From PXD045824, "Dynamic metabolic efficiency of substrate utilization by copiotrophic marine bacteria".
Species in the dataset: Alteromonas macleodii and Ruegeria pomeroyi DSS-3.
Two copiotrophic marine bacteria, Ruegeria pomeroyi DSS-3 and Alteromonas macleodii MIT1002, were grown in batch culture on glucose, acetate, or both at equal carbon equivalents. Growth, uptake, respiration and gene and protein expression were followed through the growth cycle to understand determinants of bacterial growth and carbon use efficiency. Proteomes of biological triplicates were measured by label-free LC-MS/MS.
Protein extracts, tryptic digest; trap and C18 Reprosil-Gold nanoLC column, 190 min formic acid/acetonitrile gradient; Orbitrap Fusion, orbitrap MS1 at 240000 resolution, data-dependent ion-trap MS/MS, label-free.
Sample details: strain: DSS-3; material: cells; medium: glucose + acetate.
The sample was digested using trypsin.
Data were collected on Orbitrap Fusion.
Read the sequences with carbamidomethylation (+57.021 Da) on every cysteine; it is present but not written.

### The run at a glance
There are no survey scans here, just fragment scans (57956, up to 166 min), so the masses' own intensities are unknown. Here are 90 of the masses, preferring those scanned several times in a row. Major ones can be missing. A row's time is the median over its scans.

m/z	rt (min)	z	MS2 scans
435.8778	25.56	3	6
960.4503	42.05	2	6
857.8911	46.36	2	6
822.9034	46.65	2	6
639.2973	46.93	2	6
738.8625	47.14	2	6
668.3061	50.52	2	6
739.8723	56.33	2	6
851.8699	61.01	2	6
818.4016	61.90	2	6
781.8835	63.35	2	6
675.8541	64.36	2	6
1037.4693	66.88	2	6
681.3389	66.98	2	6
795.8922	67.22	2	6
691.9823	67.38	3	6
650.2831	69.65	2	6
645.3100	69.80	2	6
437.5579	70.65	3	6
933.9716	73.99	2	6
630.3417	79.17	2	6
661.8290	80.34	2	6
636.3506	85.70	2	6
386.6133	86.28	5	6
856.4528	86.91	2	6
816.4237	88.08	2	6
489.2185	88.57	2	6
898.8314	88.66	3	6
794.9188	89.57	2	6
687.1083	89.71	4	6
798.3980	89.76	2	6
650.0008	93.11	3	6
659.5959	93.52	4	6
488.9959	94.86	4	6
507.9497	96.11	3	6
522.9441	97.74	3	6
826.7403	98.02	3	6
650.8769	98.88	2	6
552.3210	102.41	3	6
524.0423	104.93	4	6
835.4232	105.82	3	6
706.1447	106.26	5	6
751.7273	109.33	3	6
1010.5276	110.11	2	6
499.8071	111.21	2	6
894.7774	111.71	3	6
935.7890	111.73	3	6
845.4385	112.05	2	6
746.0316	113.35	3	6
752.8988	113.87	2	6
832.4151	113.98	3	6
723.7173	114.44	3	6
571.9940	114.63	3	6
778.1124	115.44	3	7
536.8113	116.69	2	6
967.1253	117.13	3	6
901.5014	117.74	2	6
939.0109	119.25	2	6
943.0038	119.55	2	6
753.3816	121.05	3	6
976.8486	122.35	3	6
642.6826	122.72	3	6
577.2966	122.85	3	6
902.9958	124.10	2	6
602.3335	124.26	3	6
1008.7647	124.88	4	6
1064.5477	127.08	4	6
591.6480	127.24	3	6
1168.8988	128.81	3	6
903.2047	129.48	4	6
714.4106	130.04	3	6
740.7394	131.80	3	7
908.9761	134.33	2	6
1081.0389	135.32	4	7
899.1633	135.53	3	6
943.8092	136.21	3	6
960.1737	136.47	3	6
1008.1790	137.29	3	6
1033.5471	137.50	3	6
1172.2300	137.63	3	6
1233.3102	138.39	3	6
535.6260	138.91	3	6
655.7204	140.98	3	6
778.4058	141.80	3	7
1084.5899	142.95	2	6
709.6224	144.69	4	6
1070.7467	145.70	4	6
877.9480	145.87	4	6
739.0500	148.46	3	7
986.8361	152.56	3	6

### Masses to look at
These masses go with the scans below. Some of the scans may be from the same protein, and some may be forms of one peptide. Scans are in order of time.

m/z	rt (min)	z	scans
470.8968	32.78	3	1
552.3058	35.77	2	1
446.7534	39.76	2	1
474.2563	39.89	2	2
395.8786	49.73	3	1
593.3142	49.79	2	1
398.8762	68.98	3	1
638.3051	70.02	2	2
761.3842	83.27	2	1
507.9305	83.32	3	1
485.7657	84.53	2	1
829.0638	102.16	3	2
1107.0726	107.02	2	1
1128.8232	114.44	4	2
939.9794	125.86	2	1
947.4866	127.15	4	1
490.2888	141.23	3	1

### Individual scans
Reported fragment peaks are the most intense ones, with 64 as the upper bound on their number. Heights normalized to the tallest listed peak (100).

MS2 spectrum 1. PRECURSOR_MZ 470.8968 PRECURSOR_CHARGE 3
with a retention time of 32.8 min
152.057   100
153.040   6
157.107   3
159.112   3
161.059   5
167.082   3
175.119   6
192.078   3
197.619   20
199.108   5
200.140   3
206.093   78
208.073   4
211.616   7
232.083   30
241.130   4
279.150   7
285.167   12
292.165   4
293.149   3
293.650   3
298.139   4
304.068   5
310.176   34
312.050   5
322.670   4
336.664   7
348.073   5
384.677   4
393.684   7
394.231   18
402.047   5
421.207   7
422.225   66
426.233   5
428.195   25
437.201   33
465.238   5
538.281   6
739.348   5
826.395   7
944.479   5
Peak identities:
b3	422.225
y2	310.176
b7²⁺	437.201
b7-H2O²⁺	428.195
a3	394.231
b2	285.167
b3²⁺	211.616
b6²⁺	393.684
y7	826.395
y3-H2O	421.207
b5²⁺	336.664
y4	538.281
y2-H2O	292.165
b6-H2O²⁺	384.677
b4²⁺	293.149
Best match: RQHYSNSVEYK - very strong, 99%
From: Glycosyl transferase, group 2 family protein (SPO0036, Q5LWI4)

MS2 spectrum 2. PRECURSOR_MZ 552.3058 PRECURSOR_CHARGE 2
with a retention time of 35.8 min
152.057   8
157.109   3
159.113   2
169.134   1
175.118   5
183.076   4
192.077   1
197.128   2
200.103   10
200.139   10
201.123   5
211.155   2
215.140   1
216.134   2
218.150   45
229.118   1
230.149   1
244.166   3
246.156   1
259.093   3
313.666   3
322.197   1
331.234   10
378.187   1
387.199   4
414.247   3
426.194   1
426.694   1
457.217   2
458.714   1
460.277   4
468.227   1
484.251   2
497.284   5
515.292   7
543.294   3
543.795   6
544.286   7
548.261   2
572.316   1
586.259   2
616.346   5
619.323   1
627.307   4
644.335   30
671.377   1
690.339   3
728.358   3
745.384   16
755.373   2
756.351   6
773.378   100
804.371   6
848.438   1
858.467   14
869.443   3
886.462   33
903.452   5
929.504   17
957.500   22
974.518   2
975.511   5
Peak identities:
b7	773.378
y2	218.150
b8	886.462
b6	644.335
b9	957.500
a9	929.504
a7	745.384
a8	858.467
y2-H2O	200.139
y3	331.234
b5	515.292
b7-NH3	756.351
p-NH3²⁺	543.795
b5-H2O	497.284
y2-NH3	201.123
y4	460.277
b6-NH3	627.307
b4	414.247
b6-H2O²⁺	313.666
b8-NH3	869.443
EE internal	259.093
b7-H2O	755.373
y8	848.438
b7-H2O²⁺	378.187
Best match: RVSATEEIAK - very strong, 99%
From: Uncharacterized protein (SPOA0123, Q5LLA3)

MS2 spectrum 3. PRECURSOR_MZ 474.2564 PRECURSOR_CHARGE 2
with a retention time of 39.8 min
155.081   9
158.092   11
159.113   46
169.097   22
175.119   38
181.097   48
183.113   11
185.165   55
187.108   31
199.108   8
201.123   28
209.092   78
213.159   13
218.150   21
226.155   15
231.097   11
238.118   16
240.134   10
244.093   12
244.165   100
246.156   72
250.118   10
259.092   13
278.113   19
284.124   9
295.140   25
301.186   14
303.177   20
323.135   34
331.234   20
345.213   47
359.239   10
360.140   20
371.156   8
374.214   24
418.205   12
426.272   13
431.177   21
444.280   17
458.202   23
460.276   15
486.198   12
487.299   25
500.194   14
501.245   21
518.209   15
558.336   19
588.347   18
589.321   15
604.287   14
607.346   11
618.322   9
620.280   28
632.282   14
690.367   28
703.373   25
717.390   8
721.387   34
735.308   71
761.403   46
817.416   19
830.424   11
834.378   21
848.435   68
Compared with scan 2, the neutral mass is about 156.10 Da lighter. Recurring here: scan 2's y2, y3, y4 and y8.
Peak identities:
y8	848.435
a2	159.113
y7	761.403
b2	187.108
y6	690.367
y2-NH3	201.123
b2-H2O	169.097
ATEE internal	431.177
y2	218.150
TEE internal	360.140
y3	331.234
y4	460.276
y5	589.321
y8-H2O	830.424
b3-H2O	240.134
Best match: VSATEEIAK - very strong, 99%
From: Uncharacterized protein (SPOA0123, Q5LLA3)
Likely interfering peptide: EPGGYVTPK, 2+, precursor 474.25. Ions: y2 244.165, b3 284.124, y3 345.213, y4 444.280, y5 607.346, y7 721.387

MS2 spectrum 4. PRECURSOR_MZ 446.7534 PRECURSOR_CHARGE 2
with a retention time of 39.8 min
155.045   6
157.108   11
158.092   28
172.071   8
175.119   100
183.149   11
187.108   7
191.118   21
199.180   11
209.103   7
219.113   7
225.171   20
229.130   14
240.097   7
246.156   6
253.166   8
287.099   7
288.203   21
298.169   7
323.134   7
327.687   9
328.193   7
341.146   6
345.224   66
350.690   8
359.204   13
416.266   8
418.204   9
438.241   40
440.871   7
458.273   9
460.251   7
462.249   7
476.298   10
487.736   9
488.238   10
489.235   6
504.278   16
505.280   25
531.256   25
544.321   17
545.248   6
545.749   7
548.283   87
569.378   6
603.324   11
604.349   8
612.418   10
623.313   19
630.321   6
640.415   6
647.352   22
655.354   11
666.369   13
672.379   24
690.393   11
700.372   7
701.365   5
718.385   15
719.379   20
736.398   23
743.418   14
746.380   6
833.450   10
Peak identities:
y1	175.119
b4	548.283
y3	345.224
p-NH3²⁺	438.241
y1-NH3	158.092
b4-NH3	531.256
y6	736.398
b5	647.352
y5	623.313
b6	718.385
y2-NH3	229.130
y1-H2O	157.108
a6	690.393
b6-H2O²⁺	350.690
b2-NH3	253.166
y4	460.251
b6-H2O	700.372
b5-NH3	630.321
y2	246.156
b6-NH3	701.365
Best match: RLYDVAR - very strong, 99%
From: Uncharacterized protein (SPOA0123, Q5LLA3)
Likely interfering peptide: RVLISAPGKGADR, 3+, precursor 447.27. Ions: y4 418.204, b5 569.378, y6 603.324, b6 640.415

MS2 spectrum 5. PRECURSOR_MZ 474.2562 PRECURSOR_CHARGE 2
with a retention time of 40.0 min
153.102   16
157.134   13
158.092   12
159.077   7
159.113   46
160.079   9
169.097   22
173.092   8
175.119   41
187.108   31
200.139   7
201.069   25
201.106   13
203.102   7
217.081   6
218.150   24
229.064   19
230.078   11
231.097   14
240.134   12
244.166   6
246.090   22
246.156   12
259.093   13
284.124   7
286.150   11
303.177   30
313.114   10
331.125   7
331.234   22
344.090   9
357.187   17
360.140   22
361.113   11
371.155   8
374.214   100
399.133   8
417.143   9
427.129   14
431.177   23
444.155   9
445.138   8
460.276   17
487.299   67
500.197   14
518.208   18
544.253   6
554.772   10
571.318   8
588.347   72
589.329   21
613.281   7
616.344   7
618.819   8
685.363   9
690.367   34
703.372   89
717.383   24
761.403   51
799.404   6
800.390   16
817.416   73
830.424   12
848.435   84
Same precursor as scan 3 and at about the same time. The peaks in common include that scan's b2, y2, y3, y4, y6, y7 and y8.
Peak identities:
y8	848.435
y7	761.403
a2	159.113
y6	690.367
b2	187.108
y2	218.150
ATEE internal	431.177
y3	331.234
TEE internal	360.140
b2-H2O	169.097
y4	460.276
b3-H2O	240.134
y8-H2O	830.424
y2-H2O	200.139
Best match: VSATEEIAK - very strong, 99%
From: Uncharacterized protein (SPOA0123, Q5LLA3)

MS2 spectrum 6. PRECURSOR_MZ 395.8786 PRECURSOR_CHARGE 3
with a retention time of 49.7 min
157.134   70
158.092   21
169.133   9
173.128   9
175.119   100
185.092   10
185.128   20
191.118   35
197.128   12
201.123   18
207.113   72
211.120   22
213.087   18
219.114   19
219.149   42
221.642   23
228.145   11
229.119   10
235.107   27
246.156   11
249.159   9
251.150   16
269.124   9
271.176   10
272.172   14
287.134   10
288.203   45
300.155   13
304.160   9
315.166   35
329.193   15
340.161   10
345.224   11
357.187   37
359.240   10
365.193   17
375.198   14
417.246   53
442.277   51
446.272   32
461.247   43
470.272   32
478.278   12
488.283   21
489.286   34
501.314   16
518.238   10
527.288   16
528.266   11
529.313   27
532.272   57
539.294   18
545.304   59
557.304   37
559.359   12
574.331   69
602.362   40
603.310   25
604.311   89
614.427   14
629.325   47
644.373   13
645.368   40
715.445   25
Peak identities:
y1	175.119
y4	532.272
y3	417.246
a4	442.277
y5	629.325
y2	288.203
b3	357.187
b5	557.304
y5²⁺	315.166
b4	470.272
a5	529.313
b2-NH3	211.120
y1-NH3	158.092
b5-H2O	539.294
a3	329.193
b2	228.145
b3-NH3	340.161
y2-NH3	271.176
Best match: ARELSPDELR - very strong, 99%
From: Uncharacterized protein (SPOA0123, Q5LLA3)

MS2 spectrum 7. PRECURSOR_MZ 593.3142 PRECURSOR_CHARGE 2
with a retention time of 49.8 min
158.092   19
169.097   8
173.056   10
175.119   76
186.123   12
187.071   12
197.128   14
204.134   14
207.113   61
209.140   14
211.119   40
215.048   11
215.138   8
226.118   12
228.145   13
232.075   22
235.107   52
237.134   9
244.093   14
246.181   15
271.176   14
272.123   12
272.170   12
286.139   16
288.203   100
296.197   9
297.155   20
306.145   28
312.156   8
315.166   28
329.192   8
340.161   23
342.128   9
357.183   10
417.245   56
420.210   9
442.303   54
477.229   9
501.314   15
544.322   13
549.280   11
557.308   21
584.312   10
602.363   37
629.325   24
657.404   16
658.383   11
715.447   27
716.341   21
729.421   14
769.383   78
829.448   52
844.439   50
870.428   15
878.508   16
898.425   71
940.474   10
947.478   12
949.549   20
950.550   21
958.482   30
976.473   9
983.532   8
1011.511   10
The same neutral mass as scan 6, at another charge and at about the same time. The peaks in common include scan 6's b2, b5, y1, y2, y3, y5 and y5²⁺.
Peak identities:
y2	288.203
b7	769.383
y1	175.119
b8	898.425
y3	417.245
y7	829.448
b2-NH3	211.119
y8	958.482
y5²⁺	315.166
y5	629.325
b3-NH3	340.161
b5	557.308
y1-NH3	158.092
a8	870.428
y2-NH3	271.176
b2	228.145
y9-NH3²⁺	549.280
p-H2O²⁺	584.312
b9	1011.511
y8-H2O	940.474
PDE internal	342.128
a3	329.192
Best match: ARELSPDELR - very strong, 99%
From: Uncharacterized protein (SPOA0123, Q5LLA3)

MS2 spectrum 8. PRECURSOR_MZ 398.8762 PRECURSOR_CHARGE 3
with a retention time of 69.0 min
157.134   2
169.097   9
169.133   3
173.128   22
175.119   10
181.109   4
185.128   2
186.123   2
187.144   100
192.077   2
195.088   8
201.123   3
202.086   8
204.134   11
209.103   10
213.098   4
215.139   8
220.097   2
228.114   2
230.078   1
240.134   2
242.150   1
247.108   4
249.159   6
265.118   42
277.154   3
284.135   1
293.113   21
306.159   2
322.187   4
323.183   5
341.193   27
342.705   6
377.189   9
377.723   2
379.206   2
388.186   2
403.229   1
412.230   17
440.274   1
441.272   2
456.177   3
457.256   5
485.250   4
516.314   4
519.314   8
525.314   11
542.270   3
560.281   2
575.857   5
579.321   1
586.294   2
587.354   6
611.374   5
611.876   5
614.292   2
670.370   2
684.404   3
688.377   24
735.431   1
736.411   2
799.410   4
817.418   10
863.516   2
Peak identities:
a2	187.144
YE-CO internal	265.118
y3	341.193
y6	688.377
YE internal	293.113
y4	412.230
y2	204.134
y5	525.314
AH internal	209.103
y7	817.418
b2	215.139
HG internal	195.088
IY-CO internal	249.159
y3-H2O	323.183
YLAH internal	485.250
LAH internal	322.187
AH-CO internal	181.109
y7-H2O	799.410
IY internal	277.154
YEY internal	456.177
LA-CO internal	157.134
y2-H2O	186.123
LA internal	185.128
LAHG internal	379.206
Best match: TIYEYLAHGK - very strong, 99%
From: Uncharacterized protein (SPOA0123, Q5LLA3)
Likely interfering peptide: IPALLDR, 2+, precursor 399.25. Ions: y1 175.119, y3 403.229, y4 516.314, y5 587.354, y6 684.404

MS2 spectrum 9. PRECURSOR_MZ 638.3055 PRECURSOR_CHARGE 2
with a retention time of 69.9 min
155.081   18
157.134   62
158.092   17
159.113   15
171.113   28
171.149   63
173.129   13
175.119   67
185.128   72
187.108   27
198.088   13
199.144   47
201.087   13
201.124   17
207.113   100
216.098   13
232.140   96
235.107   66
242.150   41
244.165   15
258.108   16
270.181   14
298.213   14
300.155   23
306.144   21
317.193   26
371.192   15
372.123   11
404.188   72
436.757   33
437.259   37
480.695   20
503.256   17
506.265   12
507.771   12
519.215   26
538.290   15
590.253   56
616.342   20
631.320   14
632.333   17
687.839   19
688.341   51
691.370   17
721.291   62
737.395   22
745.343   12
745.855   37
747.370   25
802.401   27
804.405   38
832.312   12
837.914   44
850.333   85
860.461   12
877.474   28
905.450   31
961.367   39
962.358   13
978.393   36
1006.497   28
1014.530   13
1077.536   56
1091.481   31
Peak identities:
y2	232.140
y8	850.333
y4	404.188
b2	185.128
y1	175.119
a2	157.134
y7	721.291
y6	590.253
y9-NH3	961.367
y9	978.393
y10	1091.481
y5	519.215
y9-H2O²⁺	480.695
y1-NH3	158.092
LQE internal	371.192
b5-NH3	538.290
b3	298.213
Best match: LALQEMADGDGR - very strong, 99%
From: Replication-associated recombination protein A (SPO0515, Q5LW28)

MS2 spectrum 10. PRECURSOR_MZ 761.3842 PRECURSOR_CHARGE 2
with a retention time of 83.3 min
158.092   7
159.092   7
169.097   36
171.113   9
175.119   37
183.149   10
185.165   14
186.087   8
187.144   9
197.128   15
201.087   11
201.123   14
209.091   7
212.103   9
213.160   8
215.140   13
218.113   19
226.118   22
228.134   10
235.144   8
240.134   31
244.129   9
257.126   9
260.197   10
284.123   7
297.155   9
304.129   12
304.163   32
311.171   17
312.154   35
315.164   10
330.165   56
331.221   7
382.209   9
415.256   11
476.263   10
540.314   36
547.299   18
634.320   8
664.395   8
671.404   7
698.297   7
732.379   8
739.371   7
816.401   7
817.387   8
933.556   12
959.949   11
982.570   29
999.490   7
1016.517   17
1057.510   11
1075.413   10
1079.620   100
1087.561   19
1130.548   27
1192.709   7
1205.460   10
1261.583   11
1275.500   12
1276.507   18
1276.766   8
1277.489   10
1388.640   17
Peak identities:
y1	175.119
y9	1087.561
y8	1016.517
b3-H2O	304.129
y5	671.404
y8-NH3	999.490
y1-NH3	158.092
Best match: GTYLATEDVHFIR - strong, 90%
From: Uncharacterized protein (SPOA0123, Q5LLA3)
Likely interfering peptide: LTDLPPTRPLSIAQ, 2+, precursor 761.44. Ions: b2 215.140, y2 218.113, b3 330.165, y9 982.570, y10 1079.620, y11 1192.709

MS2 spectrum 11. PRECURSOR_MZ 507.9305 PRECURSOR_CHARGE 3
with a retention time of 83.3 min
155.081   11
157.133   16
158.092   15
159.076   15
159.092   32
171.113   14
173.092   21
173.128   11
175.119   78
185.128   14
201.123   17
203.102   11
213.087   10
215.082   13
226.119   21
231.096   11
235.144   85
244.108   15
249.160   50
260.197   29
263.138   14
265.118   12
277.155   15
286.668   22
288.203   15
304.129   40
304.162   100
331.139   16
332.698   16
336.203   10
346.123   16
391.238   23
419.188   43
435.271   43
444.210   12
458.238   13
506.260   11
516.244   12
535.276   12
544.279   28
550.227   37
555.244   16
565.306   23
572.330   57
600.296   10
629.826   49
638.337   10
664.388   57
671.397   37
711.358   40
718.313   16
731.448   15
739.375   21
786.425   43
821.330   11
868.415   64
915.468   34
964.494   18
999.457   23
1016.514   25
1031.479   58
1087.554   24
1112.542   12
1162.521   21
Same neutral mass as scan 10, in a different charge state and at about the same time. The peaks in common include scan 10's y1, y5, y8 and y9.
Peak identities:
y1	175.119
y4	572.330
y3	435.271
y6	786.425
b3-H2O	304.129
y5	671.397
y7	915.468
y9²⁺	544.279
y8	1016.514
y9	1087.554
y4²⁺	286.668
TED internal	346.123
y2	288.203
b2	159.076
y1-NH3	158.092
y7²⁺	458.238
y9-H2O²⁺	535.276
b5	506.260
y5²⁺	336.203
Best match: GTYLATEDVHFIR - strong, 90%
From: Uncharacterized protein (SPOA0123, Q5LLA3)
Likely interfering peptide: DKAEFDDFMDER, 3+, precursor 506.55. Ions: y2 304.162, y3 419.188, b4 444.210, y4 550.227, b7 821.330

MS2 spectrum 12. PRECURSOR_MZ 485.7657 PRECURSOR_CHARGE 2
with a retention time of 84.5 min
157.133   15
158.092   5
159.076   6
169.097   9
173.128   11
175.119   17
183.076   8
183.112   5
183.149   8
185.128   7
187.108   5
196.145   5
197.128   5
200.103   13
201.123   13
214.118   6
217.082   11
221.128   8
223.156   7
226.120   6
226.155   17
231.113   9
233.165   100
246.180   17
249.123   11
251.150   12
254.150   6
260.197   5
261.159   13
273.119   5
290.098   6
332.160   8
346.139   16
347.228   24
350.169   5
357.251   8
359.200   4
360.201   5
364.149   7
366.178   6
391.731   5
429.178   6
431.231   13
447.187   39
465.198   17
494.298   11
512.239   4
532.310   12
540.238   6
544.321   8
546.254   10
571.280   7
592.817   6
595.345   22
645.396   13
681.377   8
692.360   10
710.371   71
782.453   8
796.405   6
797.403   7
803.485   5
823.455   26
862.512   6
Peak identities:
a2	233.165
y6	710.371
y7	823.455
y3	347.228
y5	595.345
y2	246.180
DTFT internal	465.198
DTF-H2O internal	346.139
b2	261.159
y4	494.298
y6-H2O	692.360
TFT-H2O internal	332.160
DTF internal	364.149
TFT internal	350.169
Best match: FLDTFTVK - very strong, 99%
From: Glycosyl transferase, group 2 family protein (SPO0036, Q5LWI4)
Likely interfering peptide: AQAASLLDHLAGAGR, 3+, precursor 484.26. Ions: y1 175.119, b2 200.103, y4 360.201, y6 544.321, y7 681.377, y8 796.405

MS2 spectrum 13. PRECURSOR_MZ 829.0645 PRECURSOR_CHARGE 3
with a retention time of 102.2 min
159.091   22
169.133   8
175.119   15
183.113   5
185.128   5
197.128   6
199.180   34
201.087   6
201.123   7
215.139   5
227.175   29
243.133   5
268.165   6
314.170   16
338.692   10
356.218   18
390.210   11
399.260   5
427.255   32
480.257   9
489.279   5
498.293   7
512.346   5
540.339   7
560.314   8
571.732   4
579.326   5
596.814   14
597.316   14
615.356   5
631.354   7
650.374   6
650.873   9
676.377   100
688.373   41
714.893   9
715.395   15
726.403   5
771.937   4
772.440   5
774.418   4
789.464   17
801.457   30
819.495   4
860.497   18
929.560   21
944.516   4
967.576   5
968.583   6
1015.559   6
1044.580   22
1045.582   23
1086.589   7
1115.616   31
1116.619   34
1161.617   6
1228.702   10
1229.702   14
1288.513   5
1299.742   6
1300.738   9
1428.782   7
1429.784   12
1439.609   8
Peak identities:
y6	676.377
imm(W)	159.091
y8	860.497
y7	789.464
y1	175.119
y6²⁺	338.692
y4	480.257
b13	1439.609
b2	201.123
PVA internal	268.165
y5	579.326
b2-H2O	183.113
y7-NH3	772.440
Best match: ISANYEKDGQSMDWAIPVAYAR - strong, 90%
From: Uncharacterized protein (SPOA0123, Q5LLA3)
Likely interfering peptide: LIEALADKLGAAVGASR, 2+, precursor 827.98. Ions: b2 227.175, b3 356.218, y4 390.210, b4 427.255, y5 489.279, b5 540.339, y6 560.314, y7 631.354, y8 688.373, b7 726.403, y9 801.457, b9 967.576, y11 1044.580, y12 1115.616, y13 1228.702, y14 1299.742, y15 1428.782

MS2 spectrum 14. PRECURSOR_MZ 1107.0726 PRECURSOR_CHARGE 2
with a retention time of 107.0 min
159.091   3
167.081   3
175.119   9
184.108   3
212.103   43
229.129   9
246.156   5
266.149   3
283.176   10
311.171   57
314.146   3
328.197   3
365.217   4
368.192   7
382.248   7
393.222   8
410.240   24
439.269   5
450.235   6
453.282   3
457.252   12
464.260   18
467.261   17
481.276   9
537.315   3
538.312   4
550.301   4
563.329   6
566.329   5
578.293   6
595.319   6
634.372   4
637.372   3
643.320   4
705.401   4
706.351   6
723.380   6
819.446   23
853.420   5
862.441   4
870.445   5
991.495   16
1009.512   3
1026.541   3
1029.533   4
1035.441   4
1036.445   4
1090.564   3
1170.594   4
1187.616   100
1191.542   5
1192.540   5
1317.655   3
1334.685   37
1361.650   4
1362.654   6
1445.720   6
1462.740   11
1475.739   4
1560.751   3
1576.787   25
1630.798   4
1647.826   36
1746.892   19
Peak identities:
y12	1187.616
VPN internal	311.171
PN internal	212.103
y13	1334.685
y16	1647.826
y15	1576.787
VPNV internal	410.240
y8	819.446
y17	1746.892
y4	464.260
b5	467.261
y10	991.495
y14	1462.740
PNVVA internal	481.276
y2-NH3	229.129
y1	175.119
y3	393.222
b4	368.192
PNVVAN internal	595.319
y14-NH3	1445.720
b5-NH3	450.235
y5	563.329
b6	566.329
a5	439.269
y2	246.156
y6	634.372
b9-NH3	862.441
y7	705.401
y12-NH3	1170.594
y16-NH3	1630.798
b7	637.372
ANQ internal	314.146
b10-NH3	1009.512
y11	1090.564
PN-CO internal	184.108
b10	1026.541
y13-NH3	1317.655
Best match: GVPNVVANQFPVGDNAAVAFAR - very strong, 99%
From: Uncharacterized protein (SPOA0123, Q5LLA3)

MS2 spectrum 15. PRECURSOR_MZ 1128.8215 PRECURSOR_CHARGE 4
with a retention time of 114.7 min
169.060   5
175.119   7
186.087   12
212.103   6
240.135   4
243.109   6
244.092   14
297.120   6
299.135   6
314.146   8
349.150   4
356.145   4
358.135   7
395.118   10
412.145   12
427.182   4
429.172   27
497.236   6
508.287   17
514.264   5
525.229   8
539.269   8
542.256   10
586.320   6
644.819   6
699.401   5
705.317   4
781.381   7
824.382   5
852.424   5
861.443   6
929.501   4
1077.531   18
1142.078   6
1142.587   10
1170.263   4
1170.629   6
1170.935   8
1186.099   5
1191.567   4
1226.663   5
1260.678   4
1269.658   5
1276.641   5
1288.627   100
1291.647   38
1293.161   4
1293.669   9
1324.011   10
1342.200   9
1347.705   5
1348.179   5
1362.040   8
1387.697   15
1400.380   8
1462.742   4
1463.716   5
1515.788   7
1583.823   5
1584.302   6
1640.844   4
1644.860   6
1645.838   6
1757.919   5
Peak identities: nothing assigned
Best match: no confident match

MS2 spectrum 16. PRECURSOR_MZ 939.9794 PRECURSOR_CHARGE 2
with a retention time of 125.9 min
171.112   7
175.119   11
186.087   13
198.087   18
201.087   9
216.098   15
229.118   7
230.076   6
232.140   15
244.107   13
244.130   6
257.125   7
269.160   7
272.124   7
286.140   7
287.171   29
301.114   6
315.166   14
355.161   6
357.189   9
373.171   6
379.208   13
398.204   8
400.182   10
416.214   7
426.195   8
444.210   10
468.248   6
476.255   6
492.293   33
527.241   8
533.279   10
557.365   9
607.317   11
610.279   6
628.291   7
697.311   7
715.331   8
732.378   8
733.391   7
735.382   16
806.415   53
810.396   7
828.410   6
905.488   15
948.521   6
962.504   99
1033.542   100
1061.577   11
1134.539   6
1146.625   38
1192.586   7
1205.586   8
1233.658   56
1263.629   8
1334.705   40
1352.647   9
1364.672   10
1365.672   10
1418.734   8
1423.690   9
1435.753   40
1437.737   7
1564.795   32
Peak identities:
y10	1033.542
y9	962.504
y12	1233.658
y7	806.415
y14	1435.753
y13	1334.705
y11	1146.625
y4	492.293
y15	1564.795
a4	287.171
b3-H2O	198.087
y6	735.382
y8	905.488
b3	216.098
y2	232.140
b4	315.166
y3	379.208
y1	175.119
y5	607.317
b5	444.210
b8-H2O	715.331
b6-H2O	527.241
y14-NH3	1418.734
b5-H2O	426.195
VE internal	229.118
VA internal	171.112
b7-H2O	628.291
a5	416.214
GVE internal	286.140
b9-H2O	828.410
SGVE internal	373.171
SGV internal	244.130
Best match: ASGVETTSLAGVAQDLFGR - very strong, 99%
From: Uncharacterized protein (SPOA0123, Q5LLA3)

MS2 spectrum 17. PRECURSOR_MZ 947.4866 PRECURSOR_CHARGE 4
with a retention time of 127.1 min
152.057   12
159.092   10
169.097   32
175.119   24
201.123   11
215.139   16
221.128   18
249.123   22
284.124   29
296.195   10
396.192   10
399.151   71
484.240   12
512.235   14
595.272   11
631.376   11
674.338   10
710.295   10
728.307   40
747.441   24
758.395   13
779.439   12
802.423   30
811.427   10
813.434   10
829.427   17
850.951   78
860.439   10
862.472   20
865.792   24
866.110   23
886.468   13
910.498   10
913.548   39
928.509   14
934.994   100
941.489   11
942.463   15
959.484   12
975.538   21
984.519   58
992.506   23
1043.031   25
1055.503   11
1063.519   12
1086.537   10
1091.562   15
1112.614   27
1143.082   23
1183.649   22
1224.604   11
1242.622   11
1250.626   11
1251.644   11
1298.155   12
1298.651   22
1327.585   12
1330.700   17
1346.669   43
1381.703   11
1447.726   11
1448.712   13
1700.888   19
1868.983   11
Peak identities: nothing assigned
Best match: unknown
Some peaks fit a peptide that may have been co-isolated: AGSITSIQAVYVPADDLTDPAPATTFAHLDATTVLSR, 4+, precursor 947.24. Ions: y1 175.119, y7 747.441, b10 928.509, y11 1183.649, y16 1700.888, y18 1868.983

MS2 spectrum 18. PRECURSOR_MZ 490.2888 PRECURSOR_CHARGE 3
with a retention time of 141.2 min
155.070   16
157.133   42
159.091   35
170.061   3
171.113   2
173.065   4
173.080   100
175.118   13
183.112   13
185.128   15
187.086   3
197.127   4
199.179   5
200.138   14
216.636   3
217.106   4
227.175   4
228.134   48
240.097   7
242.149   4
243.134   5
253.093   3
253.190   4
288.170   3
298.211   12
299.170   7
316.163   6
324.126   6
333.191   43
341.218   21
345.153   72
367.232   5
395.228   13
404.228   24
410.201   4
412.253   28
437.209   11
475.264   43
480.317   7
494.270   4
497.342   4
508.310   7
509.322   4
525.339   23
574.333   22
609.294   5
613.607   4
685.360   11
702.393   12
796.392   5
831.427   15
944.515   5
Peak identities:
LN internal	228.134
y2	333.191
y4	475.264
a2	157.133
imm(W)	159.091
b4	412.253
y3	404.228
b5	525.339
y5	574.333
LLN internal	341.218
b2	185.128
y7	831.427
LN-CO internal	200.138
b4-NH3	395.228
b3	298.211
y6	702.393
y6-NH3	685.360
b5-NH3	508.310
QVA internal	299.170
y2-NH3	316.163
IE internal	243.134
LL-CO internal	199.179
y8	944.515
a5	497.342
VAA internal	242.149
LL internal	227.175
VA internal	171.113
Best match: ALLNLIEQVAAWK - very strong, 99%
From: Replication-associated recombination protein A (SPO0515, Q5LW28)

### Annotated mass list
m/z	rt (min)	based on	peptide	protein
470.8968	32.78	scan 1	RQHYSNSVEYK	Glycosyl transferase, group 2 family protein (Q5LWI4)
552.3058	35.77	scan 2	RVSATEEIAK	Uncharacterized protein (Q5LLA3)
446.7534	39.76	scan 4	RLYDVAR	Uncharacterized protein (Q5LLA3)
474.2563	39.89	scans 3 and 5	VSATEEIAK	Uncharacterized protein (Q5LLA3)
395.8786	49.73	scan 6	ARELSPDELR	Uncharacterized protein (Q5LLA3)
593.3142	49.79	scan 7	ARELSPDELR	Uncharacterized protein (Q5LLA3)
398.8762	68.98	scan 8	TIYEYLAHGK	Uncharacterized protein (Q5LLA3)
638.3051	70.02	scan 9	LALQEMADGDGR	Replication-associated recombination protein A (Q5LW28)
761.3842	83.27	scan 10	GTYLATEDVHFIR	Uncharacterized protein (Q5LLA3)
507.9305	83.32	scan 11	GTYLATEDVHFIR	Uncharacterized protein (Q5LLA3)
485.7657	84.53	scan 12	FLDTFTVK	Glycosyl transferase, group 2 family protein (Q5LWI4)
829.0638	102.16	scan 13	ISANYEKDGQSMDWAIPVAYAR	Uncharacterized protein (Q5LLA3)
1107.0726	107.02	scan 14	GVPNVVANQFPVGDNAAVAFAR	Uncharacterized protein (Q5LLA3)
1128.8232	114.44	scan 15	unknown	-
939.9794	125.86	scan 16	ASGVETTSLAGVAQDLFGR	Uncharacterized protein (Q5LLA3)
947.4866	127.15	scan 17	unknown	-
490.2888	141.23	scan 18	ALLNLIEQVAAWK	Replication-associated recombination protein A (Q5LW28)

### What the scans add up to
- Scans 1 and 12: 2 peptides of Glycosyl transferase, group 2 family protein (SPO0036, Q5LWI4). These scans cover residues 277-284 and 292-302 of its 340 residues.
- Scans 2, 3, 4, 5, 6, 7, 8, 10, 11, 13, 14 and 16: 9 peptides of Uncharacterized protein (SPOA0123, Q5LLA3). These scans cover residues 671-680, 697-703, 735-747, 778-787, 885-935 and 946-967 of its 986 residues.
- Scans 9 and 18: 2 peptides of Replication-associated recombination protein A (SPO0515, Q5LW28). These scans cover residues 198-222 of its 438 residues.